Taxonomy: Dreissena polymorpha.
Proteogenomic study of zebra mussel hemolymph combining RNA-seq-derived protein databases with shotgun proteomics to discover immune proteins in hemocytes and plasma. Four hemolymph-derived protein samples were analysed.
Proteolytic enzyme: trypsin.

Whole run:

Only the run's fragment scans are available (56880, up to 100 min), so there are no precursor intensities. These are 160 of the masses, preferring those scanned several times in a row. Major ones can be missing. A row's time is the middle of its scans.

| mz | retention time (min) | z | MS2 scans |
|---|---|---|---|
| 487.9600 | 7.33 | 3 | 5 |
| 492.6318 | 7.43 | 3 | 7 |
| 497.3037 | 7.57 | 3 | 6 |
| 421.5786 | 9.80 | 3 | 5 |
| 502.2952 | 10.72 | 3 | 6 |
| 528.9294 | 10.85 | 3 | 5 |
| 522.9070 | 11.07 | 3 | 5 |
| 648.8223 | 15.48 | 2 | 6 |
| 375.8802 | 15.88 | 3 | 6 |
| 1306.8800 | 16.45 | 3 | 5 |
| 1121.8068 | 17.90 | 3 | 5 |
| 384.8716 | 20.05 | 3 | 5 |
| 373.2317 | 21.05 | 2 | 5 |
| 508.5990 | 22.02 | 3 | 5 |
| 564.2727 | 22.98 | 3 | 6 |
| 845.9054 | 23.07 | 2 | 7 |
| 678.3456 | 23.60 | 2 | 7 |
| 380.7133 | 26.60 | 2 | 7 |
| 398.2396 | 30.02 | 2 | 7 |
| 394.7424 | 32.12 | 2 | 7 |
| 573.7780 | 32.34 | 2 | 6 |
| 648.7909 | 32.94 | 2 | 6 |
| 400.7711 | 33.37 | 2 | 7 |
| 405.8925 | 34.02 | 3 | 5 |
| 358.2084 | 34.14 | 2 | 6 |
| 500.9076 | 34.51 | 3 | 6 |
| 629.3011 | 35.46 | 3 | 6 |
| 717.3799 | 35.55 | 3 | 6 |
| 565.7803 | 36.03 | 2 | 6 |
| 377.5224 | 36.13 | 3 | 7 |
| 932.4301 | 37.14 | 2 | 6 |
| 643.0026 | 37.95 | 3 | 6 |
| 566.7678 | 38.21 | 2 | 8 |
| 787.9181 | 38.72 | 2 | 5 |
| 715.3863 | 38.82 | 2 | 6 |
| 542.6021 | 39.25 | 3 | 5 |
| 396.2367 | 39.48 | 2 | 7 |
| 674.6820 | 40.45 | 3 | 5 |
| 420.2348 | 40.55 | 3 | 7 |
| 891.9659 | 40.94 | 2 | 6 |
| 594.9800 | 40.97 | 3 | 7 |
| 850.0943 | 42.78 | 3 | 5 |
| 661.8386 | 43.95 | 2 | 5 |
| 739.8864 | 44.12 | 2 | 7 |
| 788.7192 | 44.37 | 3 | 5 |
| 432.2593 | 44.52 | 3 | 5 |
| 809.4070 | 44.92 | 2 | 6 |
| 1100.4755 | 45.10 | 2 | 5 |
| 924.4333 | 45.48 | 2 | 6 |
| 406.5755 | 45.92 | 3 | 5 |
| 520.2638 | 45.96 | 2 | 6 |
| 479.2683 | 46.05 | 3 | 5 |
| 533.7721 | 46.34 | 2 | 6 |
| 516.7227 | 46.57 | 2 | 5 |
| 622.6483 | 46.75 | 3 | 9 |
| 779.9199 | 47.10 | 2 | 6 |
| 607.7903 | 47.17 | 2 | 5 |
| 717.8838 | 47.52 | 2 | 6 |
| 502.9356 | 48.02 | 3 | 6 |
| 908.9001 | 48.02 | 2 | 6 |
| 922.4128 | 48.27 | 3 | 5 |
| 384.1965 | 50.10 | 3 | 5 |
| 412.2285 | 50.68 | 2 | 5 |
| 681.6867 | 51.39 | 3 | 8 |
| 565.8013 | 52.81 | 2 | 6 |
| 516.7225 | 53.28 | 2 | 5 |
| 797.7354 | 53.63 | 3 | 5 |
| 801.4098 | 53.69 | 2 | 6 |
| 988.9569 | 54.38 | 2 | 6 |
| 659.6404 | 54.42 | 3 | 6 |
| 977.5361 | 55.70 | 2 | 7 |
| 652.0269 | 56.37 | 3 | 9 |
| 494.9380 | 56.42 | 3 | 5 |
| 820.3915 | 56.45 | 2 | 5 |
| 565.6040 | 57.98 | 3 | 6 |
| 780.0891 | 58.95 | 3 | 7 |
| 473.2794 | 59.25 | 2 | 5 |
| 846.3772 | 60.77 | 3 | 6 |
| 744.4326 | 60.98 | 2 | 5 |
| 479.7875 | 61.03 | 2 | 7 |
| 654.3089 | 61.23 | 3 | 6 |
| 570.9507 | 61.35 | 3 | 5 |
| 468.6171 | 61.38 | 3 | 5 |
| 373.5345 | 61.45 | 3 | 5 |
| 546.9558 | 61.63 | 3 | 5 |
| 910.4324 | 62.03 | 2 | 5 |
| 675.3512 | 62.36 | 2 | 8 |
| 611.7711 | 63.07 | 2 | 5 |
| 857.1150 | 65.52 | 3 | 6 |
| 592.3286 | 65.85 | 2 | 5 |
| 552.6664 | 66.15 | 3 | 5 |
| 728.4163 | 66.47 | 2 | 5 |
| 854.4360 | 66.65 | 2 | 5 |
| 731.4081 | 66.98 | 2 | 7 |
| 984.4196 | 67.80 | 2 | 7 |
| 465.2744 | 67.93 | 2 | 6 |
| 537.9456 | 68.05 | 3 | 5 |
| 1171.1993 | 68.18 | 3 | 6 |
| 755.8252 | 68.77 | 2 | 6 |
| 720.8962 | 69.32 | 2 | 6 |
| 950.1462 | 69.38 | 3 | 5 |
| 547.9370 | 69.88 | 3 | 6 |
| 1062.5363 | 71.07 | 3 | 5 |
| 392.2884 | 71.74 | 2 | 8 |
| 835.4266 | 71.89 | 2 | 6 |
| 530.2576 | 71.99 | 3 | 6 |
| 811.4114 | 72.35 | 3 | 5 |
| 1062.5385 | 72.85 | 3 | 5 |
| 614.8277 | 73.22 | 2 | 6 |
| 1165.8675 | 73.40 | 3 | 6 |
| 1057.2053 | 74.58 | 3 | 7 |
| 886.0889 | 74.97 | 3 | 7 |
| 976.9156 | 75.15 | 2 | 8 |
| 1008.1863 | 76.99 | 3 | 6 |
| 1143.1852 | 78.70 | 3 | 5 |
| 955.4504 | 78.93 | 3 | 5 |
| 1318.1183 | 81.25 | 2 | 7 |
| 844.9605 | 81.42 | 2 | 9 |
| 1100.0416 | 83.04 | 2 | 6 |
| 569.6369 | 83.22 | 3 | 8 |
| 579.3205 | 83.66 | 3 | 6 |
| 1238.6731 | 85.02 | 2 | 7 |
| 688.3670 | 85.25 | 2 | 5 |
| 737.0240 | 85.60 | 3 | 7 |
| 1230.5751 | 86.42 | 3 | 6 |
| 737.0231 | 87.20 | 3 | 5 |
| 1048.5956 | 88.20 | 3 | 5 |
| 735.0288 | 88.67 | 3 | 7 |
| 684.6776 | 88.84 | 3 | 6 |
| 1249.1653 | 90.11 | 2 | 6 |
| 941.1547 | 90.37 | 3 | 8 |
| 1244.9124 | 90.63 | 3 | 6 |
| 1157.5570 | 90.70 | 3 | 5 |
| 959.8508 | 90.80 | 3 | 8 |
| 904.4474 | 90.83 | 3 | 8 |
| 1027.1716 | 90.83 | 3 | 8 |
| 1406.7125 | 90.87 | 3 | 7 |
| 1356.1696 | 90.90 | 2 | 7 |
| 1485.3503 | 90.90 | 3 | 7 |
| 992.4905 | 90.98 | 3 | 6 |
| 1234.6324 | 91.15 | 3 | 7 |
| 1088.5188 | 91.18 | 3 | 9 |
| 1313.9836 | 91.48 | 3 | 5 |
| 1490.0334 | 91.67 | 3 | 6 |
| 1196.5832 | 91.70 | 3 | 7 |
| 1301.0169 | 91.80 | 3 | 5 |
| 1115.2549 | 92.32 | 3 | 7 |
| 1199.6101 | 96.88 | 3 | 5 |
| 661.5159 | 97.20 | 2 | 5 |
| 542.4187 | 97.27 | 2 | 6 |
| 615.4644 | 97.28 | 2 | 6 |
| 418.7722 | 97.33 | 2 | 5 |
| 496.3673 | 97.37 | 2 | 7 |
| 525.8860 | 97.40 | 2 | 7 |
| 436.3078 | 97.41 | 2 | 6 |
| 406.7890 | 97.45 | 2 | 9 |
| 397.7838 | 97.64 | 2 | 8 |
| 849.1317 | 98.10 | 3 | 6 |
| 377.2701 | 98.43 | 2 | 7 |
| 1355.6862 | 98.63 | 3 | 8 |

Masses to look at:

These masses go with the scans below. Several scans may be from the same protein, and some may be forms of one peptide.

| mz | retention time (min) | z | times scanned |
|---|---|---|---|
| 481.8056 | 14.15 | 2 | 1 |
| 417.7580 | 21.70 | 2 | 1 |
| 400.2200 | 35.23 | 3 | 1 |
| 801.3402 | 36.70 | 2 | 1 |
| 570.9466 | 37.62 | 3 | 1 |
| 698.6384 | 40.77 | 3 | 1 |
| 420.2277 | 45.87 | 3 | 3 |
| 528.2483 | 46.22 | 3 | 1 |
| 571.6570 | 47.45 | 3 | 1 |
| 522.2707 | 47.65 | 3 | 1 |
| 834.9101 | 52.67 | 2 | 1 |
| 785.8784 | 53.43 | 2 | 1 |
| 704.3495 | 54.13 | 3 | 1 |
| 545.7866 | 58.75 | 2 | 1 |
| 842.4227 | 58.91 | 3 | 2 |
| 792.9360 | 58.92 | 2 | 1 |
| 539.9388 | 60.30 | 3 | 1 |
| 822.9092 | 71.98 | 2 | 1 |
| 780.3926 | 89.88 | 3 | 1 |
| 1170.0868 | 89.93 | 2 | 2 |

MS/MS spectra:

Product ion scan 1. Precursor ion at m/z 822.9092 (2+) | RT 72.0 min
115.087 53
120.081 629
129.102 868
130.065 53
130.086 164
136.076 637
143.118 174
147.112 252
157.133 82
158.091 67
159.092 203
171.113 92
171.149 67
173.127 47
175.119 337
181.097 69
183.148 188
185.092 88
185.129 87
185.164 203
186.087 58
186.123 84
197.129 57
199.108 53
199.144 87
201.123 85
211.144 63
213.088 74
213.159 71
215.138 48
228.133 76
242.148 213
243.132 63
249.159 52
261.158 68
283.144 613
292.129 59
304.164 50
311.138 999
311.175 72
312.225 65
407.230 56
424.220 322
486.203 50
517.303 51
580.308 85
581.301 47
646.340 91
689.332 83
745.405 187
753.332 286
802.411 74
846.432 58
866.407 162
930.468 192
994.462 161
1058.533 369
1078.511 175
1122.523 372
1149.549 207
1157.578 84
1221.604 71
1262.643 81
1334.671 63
Annotated peaks: y1 +K = 147.112, y3 +M[Oxidation]L = 407.230, y6 +GC[Carbamidomethyl]E = 753.332, y7 +I = 866.407, y9 +GA = 994.462, y11 +GA = 1122.523, y12 +V = 1221.604, y13 +L = 1334.671, b2 +YF = 311.138, b3 +L = 424.220, b5 +VG = 580.308, y1-H2O = 129.102, y1-NH3 = 130.086, y7-CH4SO = 802.411, y9-CH4SO = 930.468, a2 = 283.144, internal IG-CO = 143.118, internal AI-CO = 157.133, internal IG = 171.113, internal AI = 185.129, internal LV-CO = 185.164, internal GAG = 186.087, internal LV = 213.159, internal VGA = 228.133, internal GAI = 242.148, internal FL = 261.158, immonium F = 120.081, immonium Y = 136.076
Top candidate: YFLVGAGAIGC[Carbamidomethyl]EM[Oxidation]LK 99%

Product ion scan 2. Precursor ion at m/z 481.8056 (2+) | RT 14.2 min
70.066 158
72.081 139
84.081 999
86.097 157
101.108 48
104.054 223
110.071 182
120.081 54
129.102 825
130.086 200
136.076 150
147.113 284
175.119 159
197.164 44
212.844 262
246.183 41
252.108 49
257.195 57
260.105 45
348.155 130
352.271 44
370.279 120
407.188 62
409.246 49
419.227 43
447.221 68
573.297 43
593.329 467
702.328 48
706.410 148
Annotated peaks: y1 +K = 147.113, y2 +V = 246.183, y3 +Y = 409.246, y5 +PS = 593.329, y6 +I = 706.410, b2 +KK = 257.195, b3 +I = 370.279, y1-H2O = 129.102, y1-NH3 = 130.086, b3-H2O = 352.271, a1 = 101.108, internal PSY = 348.155, internal PSYV = 447.221, immonium P = 70.066, immonium V = 72.081, immonium K-NH3 = 84.081, immonium L/I = 86.097, immonium Y = 136.076
Top candidate: KKIPSYVK 99%

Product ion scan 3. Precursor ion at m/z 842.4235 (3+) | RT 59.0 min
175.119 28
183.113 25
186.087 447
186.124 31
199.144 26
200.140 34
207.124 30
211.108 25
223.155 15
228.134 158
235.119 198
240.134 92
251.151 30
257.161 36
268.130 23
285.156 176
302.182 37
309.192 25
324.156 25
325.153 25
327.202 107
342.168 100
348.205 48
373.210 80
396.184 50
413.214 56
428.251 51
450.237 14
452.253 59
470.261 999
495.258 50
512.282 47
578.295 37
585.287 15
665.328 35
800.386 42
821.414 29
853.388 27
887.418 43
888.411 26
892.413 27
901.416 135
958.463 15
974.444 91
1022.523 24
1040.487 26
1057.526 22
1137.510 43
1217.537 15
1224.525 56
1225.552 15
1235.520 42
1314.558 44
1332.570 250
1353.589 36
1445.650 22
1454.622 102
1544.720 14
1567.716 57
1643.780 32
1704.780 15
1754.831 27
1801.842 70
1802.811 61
Annotated peaks: y3 +PEK = 373.210, y4 +P = 470.261, y5 +D = 585.287, y7 +SQ = 800.386, y8 +S = 887.418, y9 +S = 974.444, y10 +Y = 1137.510, y11 +S = 1224.525, y12 +E = 1353.589, y13 +T = 1454.622, y14 +L = 1567.716, y15 +H = 1704.780, y16 +P = 1801.842, y16 2+ = 901.416, b2 +AN = 186.087, b3 +V = 285.156, b4 +Q = 413.214, b5 +V = 512.282, y4-H2O = 452.253, y16-H2O 2+ = 892.413, b3-NH3 = 268.130, b4-NH3 = 396.184, b5-NH3 = 495.258, a3 = 257.161, internal VV = 199.144, internal VQ-CO = 200.140, internal PH-CO = 207.124, internal HL-CO = 223.155, internal VQ = 228.134, internal PH = 235.119, internal HL = 251.151, internal PPE = 324.156, internal VQV = 327.202, internal IPH = 348.205, internal PHLTE = 578.295, internal PHLTES = 665.328
Top candidate: ANVQVVIPHLTESYSSSQDPPEK 99%

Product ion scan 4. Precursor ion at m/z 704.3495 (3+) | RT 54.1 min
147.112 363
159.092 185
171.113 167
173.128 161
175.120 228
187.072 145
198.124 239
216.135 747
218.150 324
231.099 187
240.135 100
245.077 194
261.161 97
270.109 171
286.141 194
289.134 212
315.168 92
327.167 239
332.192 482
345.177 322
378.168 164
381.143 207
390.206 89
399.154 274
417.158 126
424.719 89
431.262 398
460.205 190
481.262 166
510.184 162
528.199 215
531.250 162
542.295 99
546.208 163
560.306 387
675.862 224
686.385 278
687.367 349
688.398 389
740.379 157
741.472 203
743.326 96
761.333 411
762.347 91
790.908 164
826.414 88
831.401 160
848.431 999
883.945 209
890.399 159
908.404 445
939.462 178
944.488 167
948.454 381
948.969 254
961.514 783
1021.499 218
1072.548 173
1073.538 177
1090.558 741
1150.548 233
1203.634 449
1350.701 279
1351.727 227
Annotated peaks: y1 +K = 147.112, y2 +A = 218.150, y3 +N = 332.192, y4 +V = 431.262, y5 +E = 560.306, y6 +K = 688.398, y7 +C[Carbamidomethyl] = 848.431, y7 2+ = 424.719, y8 +I = 961.514, y8 2+ = 481.262, y9 +E = 1090.558, y10 +L = 1203.634, y11 +F = 1350.701, y11 2+ = 675.862, y12 2+ +E = 740.379, y13 2+ +T = 790.908, y14 2+ +A = 826.414, y15 2+ +D = 883.945, y16 2+ +E = 948.454, b2 +SK = 216.135, b3 +E = 345.177, b4 +D = 460.205, b5 +A = 531.250, b7 +TE = 761.333, b8 +F = 908.404, b9 +L = 1021.499, b10 +E = 1150.548, y3-NH3 = 315.168, y5-H2O = 542.295, y7-NH3 = 831.401, y8-NH3 = 944.488, y9-H2O = 1072.548, y9-NH3 = 1073.538, y16-H2O 2+ = 939.462, b2-H2O = 198.124, b3-H2O = 327.167, b7-H2O = 743.326, b8-H2O = 890.399, internal DA = 187.072, internal TE = 231.099, internal ED = 245.077, internal FL = 261.161, internal C[Carbamidomethyl]K = 289.134, internal TEF = 378.168, internal EFL = 390.206
Top candidate: SKEDATEFLEIC[Carbamidomethyl]KEVNAK 99%

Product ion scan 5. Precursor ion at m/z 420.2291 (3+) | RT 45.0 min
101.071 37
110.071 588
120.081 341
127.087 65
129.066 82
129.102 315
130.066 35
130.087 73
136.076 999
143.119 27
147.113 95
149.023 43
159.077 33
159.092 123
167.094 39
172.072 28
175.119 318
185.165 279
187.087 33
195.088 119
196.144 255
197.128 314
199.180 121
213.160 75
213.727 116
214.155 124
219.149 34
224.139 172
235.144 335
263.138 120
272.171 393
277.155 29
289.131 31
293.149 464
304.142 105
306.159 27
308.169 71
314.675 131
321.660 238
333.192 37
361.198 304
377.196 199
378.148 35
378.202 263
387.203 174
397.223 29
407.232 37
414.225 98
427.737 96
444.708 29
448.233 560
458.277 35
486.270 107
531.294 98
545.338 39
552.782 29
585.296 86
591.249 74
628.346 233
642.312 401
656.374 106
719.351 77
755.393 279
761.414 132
Annotated peaks: y1 +R = 175.119, y2 +M = 306.159, y3 +A = 377.196, y4 +A = 448.233, y5 +H = 585.296, y5 2+ = 293.149, y6 +G = 642.312, y6 2+ = 321.660, y7 +L = 755.393, y7 2+ = 378.202, y8 2+ +V = 427.737, y2-NH3 = 289.131, b2-H2O = 224.139, b3-H2O = 387.203, b4-H2O = 486.270, b6-H2O = 656.374, b7-H2O 2+ = 397.223, a1 = 101.071, a2 = 214.155, p-H2O 3+ = 414.225, internal GH-CO = 167.094, internal VL-CO = 185.165, internal GH = 195.088, internal VL = 213.160, internal YV-CO = 235.144, internal YV = 263.138, internal LY = 277.155, internal LGH = 308.169, immonium H = 110.071, immonium Y = 136.076
Top candidate: QLYVLGHAAMR 99%

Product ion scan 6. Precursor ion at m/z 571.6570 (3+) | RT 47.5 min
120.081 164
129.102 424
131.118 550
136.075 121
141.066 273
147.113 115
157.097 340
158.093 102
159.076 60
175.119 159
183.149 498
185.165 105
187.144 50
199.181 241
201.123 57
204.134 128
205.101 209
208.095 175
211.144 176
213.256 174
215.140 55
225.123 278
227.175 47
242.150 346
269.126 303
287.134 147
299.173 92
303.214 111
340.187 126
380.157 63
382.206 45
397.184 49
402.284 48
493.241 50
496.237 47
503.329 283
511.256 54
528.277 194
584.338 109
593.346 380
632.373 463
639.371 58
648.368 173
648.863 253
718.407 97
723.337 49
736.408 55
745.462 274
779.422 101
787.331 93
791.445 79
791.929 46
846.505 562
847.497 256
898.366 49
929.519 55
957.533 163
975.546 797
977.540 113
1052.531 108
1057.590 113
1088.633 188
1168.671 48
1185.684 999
Annotated peaks: y1 +K = 147.113, y2 +R = 303.214, y3 +V = 402.284, y4 +T = 503.329, y5 +E = 632.373, y6 +L = 745.462, y7 +T = 846.505, y8 +E = 975.546, y9 +I = 1088.633, y10 +P = 1185.684, y10 2+ = 593.346, y13 2+ +GTQ = 736.408, b2 +LQ = 242.150, b3 +G = 299.173, b5 +TQ = 528.277, y1-H2O = 129.102, y8-H2O = 957.533, y10-H2O 2+ = 584.338, y11-H2O 2+ = 648.368, y11-NH3 2+ = 648.863, y14-NH3 2+ = 791.929, b2-NH3 = 225.123, b4-H2O = 382.206, b5-NH3 = 511.256, internal GT-H2O = 141.066, internal GT = 159.076, internal PI-CO = 183.149, internal TL-CO = 187.144, internal TV = 201.123, internal PI = 211.144, internal TL = 215.140, internal QGT-H2O = 269.126, internal QGT = 287.134, internal PIE = 340.187
Top candidate: LQGTQPIETLETVRK 99%

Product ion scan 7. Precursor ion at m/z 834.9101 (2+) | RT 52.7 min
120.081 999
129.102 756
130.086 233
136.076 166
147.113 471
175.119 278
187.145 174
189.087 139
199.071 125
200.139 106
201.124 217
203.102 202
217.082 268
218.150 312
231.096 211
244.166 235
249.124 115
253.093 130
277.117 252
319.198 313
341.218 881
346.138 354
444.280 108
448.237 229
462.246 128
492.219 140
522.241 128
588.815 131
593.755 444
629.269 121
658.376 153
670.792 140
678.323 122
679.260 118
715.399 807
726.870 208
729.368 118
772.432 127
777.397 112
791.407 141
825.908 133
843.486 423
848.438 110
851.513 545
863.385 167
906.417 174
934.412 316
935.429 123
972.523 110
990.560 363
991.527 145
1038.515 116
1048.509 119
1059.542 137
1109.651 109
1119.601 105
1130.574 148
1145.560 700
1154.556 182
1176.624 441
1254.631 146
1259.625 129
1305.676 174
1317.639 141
Annotated peaks: y1 +K = 147.113, y2 +A = 218.150, y3 +T = 319.198, y4 +E = 448.237, y6 +PI = 658.376, y7 +G = 715.399, y8 +K = 843.486, y9 +F = 990.560, y10 +E = 1119.601, y11 +G = 1176.624, y11 2+ = 588.815, y12 +E = 1305.676, y13 2+ +F = 726.870, y14 2+ +T = 777.397, b2 +DT = 217.082, b6 = 679.260, y1-H2O = 129.102, y1-NH3 = 130.086, y2-H2O = 200.139, y2-NH3 = 201.124, b2-H2O = 199.071, b3-H2O = 346.138, a2 = 189.087, p-H2O 2+ = 825.908, internal ET-CO = 203.102, internal ET = 231.096, internal TF = 249.124, internal FE = 277.117, immonium F = 120.081
Top candidate: DTFEGEFKGPIETAK 99%

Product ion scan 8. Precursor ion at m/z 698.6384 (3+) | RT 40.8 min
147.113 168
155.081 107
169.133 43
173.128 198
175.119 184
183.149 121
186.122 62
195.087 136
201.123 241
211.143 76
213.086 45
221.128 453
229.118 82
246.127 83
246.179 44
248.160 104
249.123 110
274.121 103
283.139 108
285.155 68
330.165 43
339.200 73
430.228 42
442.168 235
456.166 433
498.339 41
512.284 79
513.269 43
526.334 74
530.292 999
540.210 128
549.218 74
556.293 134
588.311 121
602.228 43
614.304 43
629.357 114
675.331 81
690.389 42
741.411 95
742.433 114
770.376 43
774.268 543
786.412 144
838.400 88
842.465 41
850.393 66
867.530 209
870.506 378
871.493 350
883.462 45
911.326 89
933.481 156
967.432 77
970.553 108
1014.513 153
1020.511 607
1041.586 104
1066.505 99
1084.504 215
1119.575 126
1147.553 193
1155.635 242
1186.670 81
Annotated peaks: y1 +R = 175.119, y9 = 1084.504, b2 +HG = 195.087, b7 = 774.268, b8 +H = 911.326, b8 2+ = 456.166, b10 2+ +VS = 549.218, y7-CH4SO = 786.412, y8-CH4SO = 933.481, y9-CH4SO = 1020.511, y9-H2O = 1066.505, y10-CH4SO = 1119.575, b10-H2O 2+ = 540.210
Top candidate: HGYEDGDHVSFTEIQGM[Oxidation]R 90%
Probably co-isolated: KINAVELVPGQTK, charge 2, m/z 698.91; its peaks: y1 = 147.113, y2 = 248.160, b5 = 526.334, y5 = 530.292, y6 = 629.357, b8 = 867.530, y9 = 970.553, y10 = 1041.586, y11 = 1155.635

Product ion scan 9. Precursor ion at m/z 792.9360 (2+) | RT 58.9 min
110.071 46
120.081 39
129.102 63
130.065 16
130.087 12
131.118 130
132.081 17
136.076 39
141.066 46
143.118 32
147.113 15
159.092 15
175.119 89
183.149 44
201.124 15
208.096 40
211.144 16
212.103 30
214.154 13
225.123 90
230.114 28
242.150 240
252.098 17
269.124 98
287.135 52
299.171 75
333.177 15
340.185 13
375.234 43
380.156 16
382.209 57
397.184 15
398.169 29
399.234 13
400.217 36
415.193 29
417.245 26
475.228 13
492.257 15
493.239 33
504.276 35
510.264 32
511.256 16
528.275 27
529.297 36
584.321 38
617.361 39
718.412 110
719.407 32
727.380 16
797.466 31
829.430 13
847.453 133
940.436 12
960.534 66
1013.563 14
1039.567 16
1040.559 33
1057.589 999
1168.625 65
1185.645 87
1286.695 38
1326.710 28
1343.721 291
Against scan 6, the neutral mass is about 128.09 Da lighter. Shared peaks include that scan's b2, b3 and b5. Shifted by that mass: scan 6's y2 to 175.119 (y1 here), y4 to 375.234 (y3 here), y5 to 504.276 (y4 here), y6 to 617.361 (y5 here), y7 to 718.412 (y6 here).
Annotated peaks: y1 +R = 175.119, y3 +TV = 375.234, y4 +E = 504.276, y5 +L = 617.361, y6 +T = 718.412, y7 +E = 847.453, y8 +I = 960.534, y9 +P = 1057.589, y9 2+ = 529.297, y10 +Q = 1185.645, y11 +T = 1286.695, y12 +G = 1343.721, b2 +LQ = 242.150, b3 +G = 299.171, b4 +T = 400.217, b5 +Q = 528.275, y9-H2O = 1039.567, y9-NH3 = 1040.559, y10-NH3 = 1168.625, y10-H2O 2+ = 584.321, y13-H2O 2+ = 727.380, b2-NH3 = 225.123, b4-H2O = 382.209, b5-H2O = 510.264, b5-NH3 = 511.256, a2 = 214.154, internal PI-CO = 183.149, internal TV = 201.124, internal PI = 211.144, internal TQ-H2O = 212.103, internal TQ = 230.114, internal QGT-H2O = 269.124, internal QGT = 287.135, internal PIE = 340.185, internal QGTQ = 415.193
Top candidate: LQGTQPIETLETVR 99%

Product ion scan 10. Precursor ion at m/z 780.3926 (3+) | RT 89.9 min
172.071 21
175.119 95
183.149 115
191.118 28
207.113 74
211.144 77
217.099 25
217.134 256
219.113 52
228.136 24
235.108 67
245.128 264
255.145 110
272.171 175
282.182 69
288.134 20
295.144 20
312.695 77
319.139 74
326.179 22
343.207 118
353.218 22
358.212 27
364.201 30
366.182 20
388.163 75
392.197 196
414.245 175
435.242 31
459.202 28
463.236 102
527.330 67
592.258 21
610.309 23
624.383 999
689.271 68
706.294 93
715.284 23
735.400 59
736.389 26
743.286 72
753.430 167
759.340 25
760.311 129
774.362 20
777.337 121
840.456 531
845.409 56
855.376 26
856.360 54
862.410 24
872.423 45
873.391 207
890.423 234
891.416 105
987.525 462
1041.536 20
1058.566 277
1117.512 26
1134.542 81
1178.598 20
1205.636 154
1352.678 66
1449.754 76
Annotated peaks: y1 +R = 175.119, y2 +P = 272.171, y3 +A = 343.207, y4 +A = 414.245, y5 +I = 527.330, y6 +P = 624.383, y6 2+ = 312.695, y7 +E = 753.430, y8 +S = 840.456, y9 +F = 987.525, y10 +A = 1058.566, y11 +F = 1205.636, y13 +PF = 1449.754, b2 +NG = 172.071, b3 +F = 319.139, b6 +C[Carbamidomethyl]NL = 706.294, b7 +A = 777.337, b8 +L = 890.423, b10 +PF = 1134.542, y2-NH3 = 255.145, y3-NH3 = 326.179, y7-NH3 = 736.389, y10-NH3 = 1041.536, b6-NH3 = 689.271, b7-NH3 = 760.311, b8-NH3 = 873.391, b10-NH3 = 1117.512, internal LP-CO = 183.149, internal FA-CO = 191.118, internal FS-CO = 207.113, internal LP = 211.144, internal FS-H2O = 217.099, internal PF-CO = 217.134, internal FA = 219.113, internal NL = 228.136, internal FS = 235.108, internal PF = 245.128, internal ALP = 282.182, internal FF = 295.144, internal PIAA = 353.218, internal LPF = 358.212, internal FFA = 366.182, internal C[Carbamidomethyl]NL = 388.163, internal PFF = 392.197, internal C[Carbamidomethyl]NLA = 459.202, internal PFFA = 463.236
Top candidate: NGFC[Carbamidomethyl]NLALPFFAFSEPIAAPR 99%

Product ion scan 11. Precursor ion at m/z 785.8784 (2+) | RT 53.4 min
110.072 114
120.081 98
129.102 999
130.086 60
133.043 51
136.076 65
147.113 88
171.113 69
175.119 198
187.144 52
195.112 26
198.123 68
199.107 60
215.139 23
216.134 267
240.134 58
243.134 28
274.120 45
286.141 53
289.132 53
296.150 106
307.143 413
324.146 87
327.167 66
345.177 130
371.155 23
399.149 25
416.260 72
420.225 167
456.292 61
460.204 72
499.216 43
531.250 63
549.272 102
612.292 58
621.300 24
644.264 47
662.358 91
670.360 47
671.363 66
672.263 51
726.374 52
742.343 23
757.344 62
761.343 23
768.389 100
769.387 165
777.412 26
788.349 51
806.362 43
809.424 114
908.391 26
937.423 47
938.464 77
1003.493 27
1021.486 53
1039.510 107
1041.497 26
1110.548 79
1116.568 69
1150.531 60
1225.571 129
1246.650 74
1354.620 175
Annotated peaks: y1 +K = 147.113, y2 +C[Carbamidomethyl] = 307.143, y3 +I = 420.225, y4 +E = 549.272, y5 +L = 662.358, y6 +F = 809.424, y7 +E = 938.464, y8 +T = 1039.510, y9 +A = 1110.548, y10 +D = 1225.571, y11 +E = 1354.620, b2 +SK = 216.134, b3 +E = 345.177, b4 +D = 460.204, b8 = 908.391, b9 +L = 1021.486, b10 +E = 1150.531, y1-H2O = 129.102, y1-NH3 = 130.086, y2-H2O = 289.132, b2-H2O = 198.123, b2-NH3 = 199.107, b3-H2O = 327.167, internal LE-CO = 215.139, internal LE = 243.134, internal IC[Carbamidomethyl] = 274.120, immonium F = 120.081, immonium C(cam) = 133.043
Top candidate: SKEDATEFLEIC[Carbamidomethyl]K isolated at M+1 99%

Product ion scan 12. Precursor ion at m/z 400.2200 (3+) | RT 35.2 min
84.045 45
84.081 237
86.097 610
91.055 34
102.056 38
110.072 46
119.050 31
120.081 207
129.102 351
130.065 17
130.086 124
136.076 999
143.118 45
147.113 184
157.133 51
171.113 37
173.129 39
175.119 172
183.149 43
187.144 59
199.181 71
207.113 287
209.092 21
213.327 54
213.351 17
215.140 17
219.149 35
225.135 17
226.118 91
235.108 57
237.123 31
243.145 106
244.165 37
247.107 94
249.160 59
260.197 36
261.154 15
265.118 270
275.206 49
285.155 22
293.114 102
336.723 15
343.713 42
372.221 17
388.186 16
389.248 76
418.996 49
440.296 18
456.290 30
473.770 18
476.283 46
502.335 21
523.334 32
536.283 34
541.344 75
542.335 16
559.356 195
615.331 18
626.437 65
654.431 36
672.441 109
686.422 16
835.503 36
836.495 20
Annotated peaks: y1 +K = 147.113, y2 +K = 275.206, y3 +N = 389.248, y4 +I = 502.335, y5 +G = 559.356, y6 +L = 672.441, y6 2+ = 336.723, y7 +Y = 835.503, b2 +AY = 235.108, y1-H2O = 129.102, y1-NH3 = 130.086, y3-NH3 = 372.221, y5-NH3 = 542.335, y8-H2O 2+ = 473.770, a2 = 207.113, internal LG-CO = 143.118, internal LG = 171.113, internal NK = 243.145, internal YE-CO = 265.118, internal GIN = 285.155, internal YE = 293.114, immonium E-H2O = 84.045, immonium K-NH3 = 84.081, immonium L/I = 86.097, immonium E = 102.056, immonium Y = 136.076
Top candidate: AYEYLGINKK 99%

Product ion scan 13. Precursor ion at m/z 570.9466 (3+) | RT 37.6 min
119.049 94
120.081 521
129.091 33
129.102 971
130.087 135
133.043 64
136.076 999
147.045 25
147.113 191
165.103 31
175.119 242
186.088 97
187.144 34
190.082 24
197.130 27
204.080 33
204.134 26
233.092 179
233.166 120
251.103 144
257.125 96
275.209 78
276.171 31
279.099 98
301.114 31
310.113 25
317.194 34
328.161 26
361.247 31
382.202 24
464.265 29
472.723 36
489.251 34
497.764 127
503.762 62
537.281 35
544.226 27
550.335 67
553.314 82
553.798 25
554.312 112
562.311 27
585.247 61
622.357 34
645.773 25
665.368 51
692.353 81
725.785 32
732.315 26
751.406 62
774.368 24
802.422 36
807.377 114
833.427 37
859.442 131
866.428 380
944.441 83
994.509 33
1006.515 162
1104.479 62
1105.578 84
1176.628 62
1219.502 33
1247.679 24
Annotated peaks: y1 +K = 147.113, y2 +K = 275.209, y4 +FQ = 550.335, y5 +D = 665.368, y6 +H = 802.422, y7 +G = 859.442, y8 +F = 1006.515, y8 2+ = 503.762, y9 +V = 1105.578, y10 +A = 1176.628, b2 +YD = 279.099, y1-H2O = 129.102, y1-NH3 = 130.087, b12-H2O 2+ = 645.773, a2 = 251.103, internal GQ = 186.088, internal GQA = 257.125, internal DGQ = 301.114, internal GHD = 310.113, internal GQAA = 328.161, immonium F = 120.081, immonium Y = 136.076
Top candidate: YDGQAAVFGHDFQKK 99%
Probably co-isolated: FKDENFTLK, charge 2, m/z 571.30; its peaks: b2 = 276.171, y3 = 361.247, y5 = 622.357, y6 = 751.406, y7 = 866.428

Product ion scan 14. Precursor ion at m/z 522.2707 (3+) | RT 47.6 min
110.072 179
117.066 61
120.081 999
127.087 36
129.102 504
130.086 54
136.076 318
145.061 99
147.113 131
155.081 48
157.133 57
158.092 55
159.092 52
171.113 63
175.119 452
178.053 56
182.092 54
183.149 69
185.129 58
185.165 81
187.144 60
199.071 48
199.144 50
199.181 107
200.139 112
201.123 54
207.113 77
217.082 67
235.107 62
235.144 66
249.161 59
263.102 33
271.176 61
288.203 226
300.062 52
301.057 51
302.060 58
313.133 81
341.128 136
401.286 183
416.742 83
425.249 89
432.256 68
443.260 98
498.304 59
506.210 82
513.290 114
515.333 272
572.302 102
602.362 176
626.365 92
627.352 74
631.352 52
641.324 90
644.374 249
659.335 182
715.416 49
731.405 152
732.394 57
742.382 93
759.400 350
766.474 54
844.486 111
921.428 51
Annotated peaks: y1 +R = 175.119, y2 +I = 288.203, y3 +L = 401.286, y4 +N = 515.333, y5 +E = 644.374, y6 +D = 759.400, b2 +SG = 145.061, b5 +AKV = 443.260, b6 +E = 572.302, b7 +S = 659.335, b9 +FD = 921.428, y1-NH3 = 158.092, y2-NH3 = 271.176, y4-NH3 = 498.304, y5-H2O = 626.365, y5-NH3 = 627.352, y6-NH3 = 742.382, b5-H2O = 425.249, b7-H2O = 641.324, a2 = 117.066, internal ES-H2O = 199.071, internal AK = 200.139, internal SF-CO = 207.113, internal ES = 217.082, internal SF = 235.107, internal FD = 263.102, immonium F = 120.081
Top candidate: SGAKVESFDENLIR 99%

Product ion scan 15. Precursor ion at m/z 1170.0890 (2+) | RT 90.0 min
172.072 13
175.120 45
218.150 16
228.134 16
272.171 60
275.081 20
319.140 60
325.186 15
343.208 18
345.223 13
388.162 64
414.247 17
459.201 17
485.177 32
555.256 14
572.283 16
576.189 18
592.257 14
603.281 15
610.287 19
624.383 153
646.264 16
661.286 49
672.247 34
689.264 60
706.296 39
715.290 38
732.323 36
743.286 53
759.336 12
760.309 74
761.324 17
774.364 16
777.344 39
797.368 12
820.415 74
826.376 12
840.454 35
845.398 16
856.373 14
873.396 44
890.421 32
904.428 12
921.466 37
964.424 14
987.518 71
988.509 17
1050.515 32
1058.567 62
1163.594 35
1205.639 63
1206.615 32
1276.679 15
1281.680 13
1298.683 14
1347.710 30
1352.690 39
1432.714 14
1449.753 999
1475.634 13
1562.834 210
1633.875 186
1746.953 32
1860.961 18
The same neutral mass as scan 10, in a different charge state and at about the same time. The peaks in common include scan 10's y3, y4, y6, y8, y9, y10, y11 and y13.
Annotated peaks: y1 +R = 175.120, y2 +P = 272.171, y3 +A = 343.208, y4 +A = 414.247, y6 +PI = 624.383, y8 +SE = 840.454, y9 +F = 987.518, y10 +A = 1058.567, y11 +F = 1205.639, y12 +F = 1352.690, y13 +P = 1449.753, y14 +L = 1562.834, y15 +A = 1633.875, y16 +L = 1746.953, b2 +NG = 172.072, b3 +F = 319.140, b6 +C[Carbamidomethyl]NL = 706.296, b7 +A = 777.344, b8 +L = 890.421, y13-NH3 = 1432.714, b5-NH3 = 576.189, b6-NH3 = 689.264, b7-H2O = 759.336, b7-NH3 = 760.309, b8-NH3 = 873.396, internal NL = 228.134, internal C[Carbamidomethyl]N = 275.081, internal C[Carbamidomethyl]NL = 388.162, internal C[Carbamidomethyl]NLA = 459.201
Top candidate: NGFC[Carbamidomethyl]NLALPFFAFSEPIAAPR 99%

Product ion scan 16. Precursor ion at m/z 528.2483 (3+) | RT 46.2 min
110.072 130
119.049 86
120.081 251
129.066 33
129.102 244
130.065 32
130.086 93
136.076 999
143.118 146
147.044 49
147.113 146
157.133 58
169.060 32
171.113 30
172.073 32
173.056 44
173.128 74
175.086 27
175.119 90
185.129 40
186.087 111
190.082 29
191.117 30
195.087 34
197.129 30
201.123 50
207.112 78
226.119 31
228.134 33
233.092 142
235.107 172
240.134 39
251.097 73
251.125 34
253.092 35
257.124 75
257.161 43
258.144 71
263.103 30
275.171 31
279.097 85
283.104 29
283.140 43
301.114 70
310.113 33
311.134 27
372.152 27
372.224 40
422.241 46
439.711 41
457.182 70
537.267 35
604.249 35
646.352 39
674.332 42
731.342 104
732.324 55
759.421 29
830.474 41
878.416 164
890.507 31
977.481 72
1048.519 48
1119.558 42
Against scan 13, the neutral mass is about 128.09 Da lighter. The peaks in common include that scan's b2 and y1. Shifted by that mass: scan 13's y4 to 422.241 (y3 here), y5 to 537.267 (y4 here), y6 to 674.332 (y5 here), y7 to 731.342 (y6 here), y8 to 878.416 (y7 here).
Annotated peaks: y1 +K = 147.113, y2 +Q = 275.171, y3 +F = 422.241, y4 +D = 537.267, y5 +H = 674.332, y6 +G = 731.342, y7 +F = 878.416, y7 2+ = 439.711, y8 +V = 977.481, y9 +A = 1048.519, y10 +A = 1119.558, b2 +YD = 279.097, y1-H2O = 129.102, y1-NH3 = 130.086, y2-H2O = 257.161, y2-NH3 = 258.144, internal AV-CO = 143.118, internal AV = 171.113, internal DG = 173.056, internal GQ = 186.087, internal GH = 195.087, internal DF-CO = 235.107, internal HD = 253.092, internal GQA = 257.124, internal DF = 263.103, internal DGQ = 301.114, internal GHD = 310.113, internal DGQA = 372.152, internal FGHD = 457.182, immonium H = 110.072, immonium F = 120.081, immonium Y = 136.076
Top candidate: YDGQAAVFGHDFQK 99%

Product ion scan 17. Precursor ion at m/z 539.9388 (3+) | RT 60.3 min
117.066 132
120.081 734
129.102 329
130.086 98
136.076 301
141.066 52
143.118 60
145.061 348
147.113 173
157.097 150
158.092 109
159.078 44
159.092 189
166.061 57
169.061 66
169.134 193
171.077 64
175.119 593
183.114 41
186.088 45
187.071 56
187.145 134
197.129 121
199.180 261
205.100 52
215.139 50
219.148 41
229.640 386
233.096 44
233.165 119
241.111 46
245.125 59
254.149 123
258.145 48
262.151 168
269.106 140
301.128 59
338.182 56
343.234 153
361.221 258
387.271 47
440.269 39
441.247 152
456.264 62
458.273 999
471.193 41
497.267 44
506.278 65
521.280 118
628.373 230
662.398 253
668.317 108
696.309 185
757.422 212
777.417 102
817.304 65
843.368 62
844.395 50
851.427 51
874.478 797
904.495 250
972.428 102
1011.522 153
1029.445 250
Annotated peaks: y1 +R = 175.119, y2 +S = 262.151, y3 +V = 361.221, y4 +P = 458.273, y4 2+ = 229.640, y6 +GL = 628.373, y7 +E = 757.422, y8 +F = 904.495, y9 2+ +H = 521.280, b2 +EG = 187.071, y1-NH3 = 158.092, y2-NH3 = 245.125, y4-NH3 = 441.247, b2-H2O = 169.061, b6-H2O = 696.309, b8-H2O = 972.428, b9-H2O = 1029.445, a2 = 159.078, internal PV-CO = 169.134, internal PV = 197.129, internal YH = 301.128, immonium F = 120.081, immonium Y = 136.076
Top candidate: EGLNYHFEGLPVSR 99%

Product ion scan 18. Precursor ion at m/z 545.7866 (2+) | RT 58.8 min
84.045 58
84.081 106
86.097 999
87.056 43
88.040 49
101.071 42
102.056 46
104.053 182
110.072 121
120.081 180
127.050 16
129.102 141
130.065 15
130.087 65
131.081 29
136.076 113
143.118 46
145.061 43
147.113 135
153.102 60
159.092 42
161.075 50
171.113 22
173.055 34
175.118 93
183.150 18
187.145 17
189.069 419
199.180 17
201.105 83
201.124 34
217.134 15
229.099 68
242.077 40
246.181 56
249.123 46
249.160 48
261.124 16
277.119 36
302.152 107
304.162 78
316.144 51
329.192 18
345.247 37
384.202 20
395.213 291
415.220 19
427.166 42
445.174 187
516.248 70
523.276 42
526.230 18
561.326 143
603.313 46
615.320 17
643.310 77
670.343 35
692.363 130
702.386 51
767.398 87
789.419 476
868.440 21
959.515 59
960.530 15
Annotated peaks: y1 +K = 147.113, y2 +V = 246.181, y3 +V = 345.247, y5 +SE = 561.326, y6 +M = 692.363, y7 +P = 789.419, y7 2+ = 395.213, y9 +GL = 959.515, b2 +MG = 189.069, b3 +L = 302.152, y1-H2O = 129.102, y1-NH3 = 130.087, a2 = 161.075, internal GL-CO = 143.118, internal GL = 171.113, internal PM-CO = 201.105, internal PM = 229.099, internal SEVV = 415.220, internal PMSE = 445.174, internal PMSEVV = 643.310, immonium E-H2O = 84.045, immonium K-NH3 = 84.081, immonium L/I = 86.097, immonium E = 102.056, immonium M = 104.053
Top candidate: MGLPMSEVVK 99%

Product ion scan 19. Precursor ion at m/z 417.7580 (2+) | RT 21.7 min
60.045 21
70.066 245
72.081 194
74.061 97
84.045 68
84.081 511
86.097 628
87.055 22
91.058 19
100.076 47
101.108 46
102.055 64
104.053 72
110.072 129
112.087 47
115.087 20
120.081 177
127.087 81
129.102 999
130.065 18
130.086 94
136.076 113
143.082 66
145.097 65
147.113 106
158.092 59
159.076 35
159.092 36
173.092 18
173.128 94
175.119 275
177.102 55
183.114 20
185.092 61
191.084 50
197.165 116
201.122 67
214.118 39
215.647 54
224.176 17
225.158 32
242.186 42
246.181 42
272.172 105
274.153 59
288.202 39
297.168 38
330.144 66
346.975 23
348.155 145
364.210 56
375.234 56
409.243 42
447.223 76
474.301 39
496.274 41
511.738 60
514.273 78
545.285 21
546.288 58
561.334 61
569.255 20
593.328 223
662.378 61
Relative to scan 2, this peptide measures about 128.10 Da lighter. Shared peaks include that scan's y1, y2, y3 and y5. Moved by the same mass: that scan's b3 to 242.186 (b2 here).
Annotated peaks: y1 +K = 147.113, y2 +V = 246.181, y3 +Y = 409.243, y4 +S = 496.274, y5 +P = 593.328, y5 2+ = 297.168, b2 +KI = 242.186, y1-H2O = 129.102, y1-NH3 = 130.086, b2-H2O = 224.176, b2-NH3 = 225.158, a1 = 101.108, internal PSY-H2O = 330.144, internal PSY = 348.155, internal PSYV = 447.223, immonium S = 60.045, immonium P = 70.066, immonium V = 72.081, immonium K-NH3 = 84.081, immonium L/I = 86.097, immonium Y = 136.076
Top candidate: KIPSYVK 98%

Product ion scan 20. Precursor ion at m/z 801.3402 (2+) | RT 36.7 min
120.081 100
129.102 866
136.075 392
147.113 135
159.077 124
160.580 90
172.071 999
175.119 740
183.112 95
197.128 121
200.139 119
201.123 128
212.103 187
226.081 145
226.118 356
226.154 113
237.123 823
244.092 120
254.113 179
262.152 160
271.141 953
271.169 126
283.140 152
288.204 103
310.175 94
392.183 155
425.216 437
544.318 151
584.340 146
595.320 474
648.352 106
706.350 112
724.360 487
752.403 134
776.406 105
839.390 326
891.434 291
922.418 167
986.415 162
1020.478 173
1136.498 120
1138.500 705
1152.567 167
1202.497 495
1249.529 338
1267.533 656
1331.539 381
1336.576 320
Annotated peaks: y1 +R = 175.119, y2 +S = 262.152, y3 +Y = 425.216, y5 +GL = 595.320, y6 +E = 724.360, y7 +D = 839.390, y8 +M[Oxidation] = 986.415, y10 +SE = 1202.497, y11 +E = 1331.539, b2 +NG = 172.071, b3 +V = 271.141, y6-H2O = 706.350, y10-CH4SO = 1138.500, b3-NH3 = 254.113, immonium Y = 136.075
Top candidate: NGVESEM[Oxidation]DEGLYSR 99%

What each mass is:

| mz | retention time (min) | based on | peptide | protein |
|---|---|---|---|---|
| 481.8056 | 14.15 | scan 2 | KKIPSYVK | E1 ubiquitin-activating enzyme (A0A9D4JP70) |
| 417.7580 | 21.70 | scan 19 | KIPSYVK | E1 ubiquitin-activating enzyme (A0A9D4JP70) |
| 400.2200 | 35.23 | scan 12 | AYEYLGINKK | Phosphorylase b kinase regulatory subunit (A0A9D4FLQ6) |
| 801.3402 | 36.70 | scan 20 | NGVESEM[Oxidation]DEGLYSR | E1 ubiquitin-activating enzyme (A0A9D4JP70) |
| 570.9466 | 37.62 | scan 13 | YDGQAAVFGHDFQKK | E1 ubiquitin-activating enzyme (A0A9D4JP70) |
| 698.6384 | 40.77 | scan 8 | HGYEDGDHVSFTEIQGM[Oxidation]R | E1 ubiquitin-activating enzyme (A0A9D4JP70) |
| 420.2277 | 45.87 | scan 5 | QLYVLGHAAMR | E1 ubiquitin-activating enzyme (A0A9D4JP70) |
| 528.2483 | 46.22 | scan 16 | YDGQAAVFGHDFQK | E1 ubiquitin-activating enzyme (A0A9D4JP70) |
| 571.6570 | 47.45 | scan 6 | LQGTQPIETLETVRK | E1 ubiquitin-activating enzyme (A0A9D4JP70) |
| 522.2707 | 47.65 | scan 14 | SGAKVESFDENLIR | E1 ubiquitin-activating enzyme (A0A9D4JP70) |
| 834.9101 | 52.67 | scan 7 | DTFEGEFKGPIETAK | E1 ubiquitin-activating enzyme (A0A9D4JP70) |
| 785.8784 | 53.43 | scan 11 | SKEDATEFLEIC[Carbamidomethyl]K isolated at M+1 | E1 ubiquitin-activating enzyme (A0A9D4JP70) |
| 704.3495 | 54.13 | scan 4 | SKEDATEFLEIC[Carbamidomethyl]KEVNAK | E1 ubiquitin-activating enzyme (A0A9D4JP70) |
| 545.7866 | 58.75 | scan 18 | MGLPMSEVVK | E1 ubiquitin-activating enzyme (A0A9D4JP70) |
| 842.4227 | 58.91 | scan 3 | ANVQVVIPHLTESYSSSQDPPEK | E1 ubiquitin-activating enzyme (A0A9D4JP70) |
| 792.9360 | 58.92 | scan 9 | LQGTQPIETLETVR | E1 ubiquitin-activating enzyme (A0A9D4JP70) |
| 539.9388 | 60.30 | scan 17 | EGLNYHFEGLPVSR | Phosphorylase b kinase regulatory subunit (A0A9D4FLQ6) |
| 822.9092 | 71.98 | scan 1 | YFLVGAGAIGC[Carbamidomethyl]EM[Oxidation]LK | E1 ubiquitin-activating enzyme (A0A9D4JP70) |
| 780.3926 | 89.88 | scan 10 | NGFC[Carbamidomethyl]NLALPFFAFSEPIAAPR | E1 ubiquitin-activating enzyme (A0A9D4JP70) |
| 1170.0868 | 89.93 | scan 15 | NGFC[Carbamidomethyl]NLALPFFAFSEPIAAPR | E1 ubiquitin-activating enzyme (A0A9D4JP70) |

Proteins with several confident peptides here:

- Scans 1, 2, 3, 4, 5, 6, 7, 8, 9, 10, 11, 13, 14, 15, 16, 18, 19 and 20: 17 peptides of E1 ubiquitin-activating enzyme (DPMN_121144, A0A9D4JP70). These scans cover residues 37-61, 233-250, 344-375, 443-457, 463-477, 597-619, 642-656, 671-685, 919-939, 1000-1009 and 1014-1021 of its 1047 residues.
- Scans 12 and 17: 2 peptides of Phosphorylase b kinase regulatory subunit (DPMN_152383, A0A9D4FLQ6). These scans cover residues 246-255 and 457-470 of its 800 residues.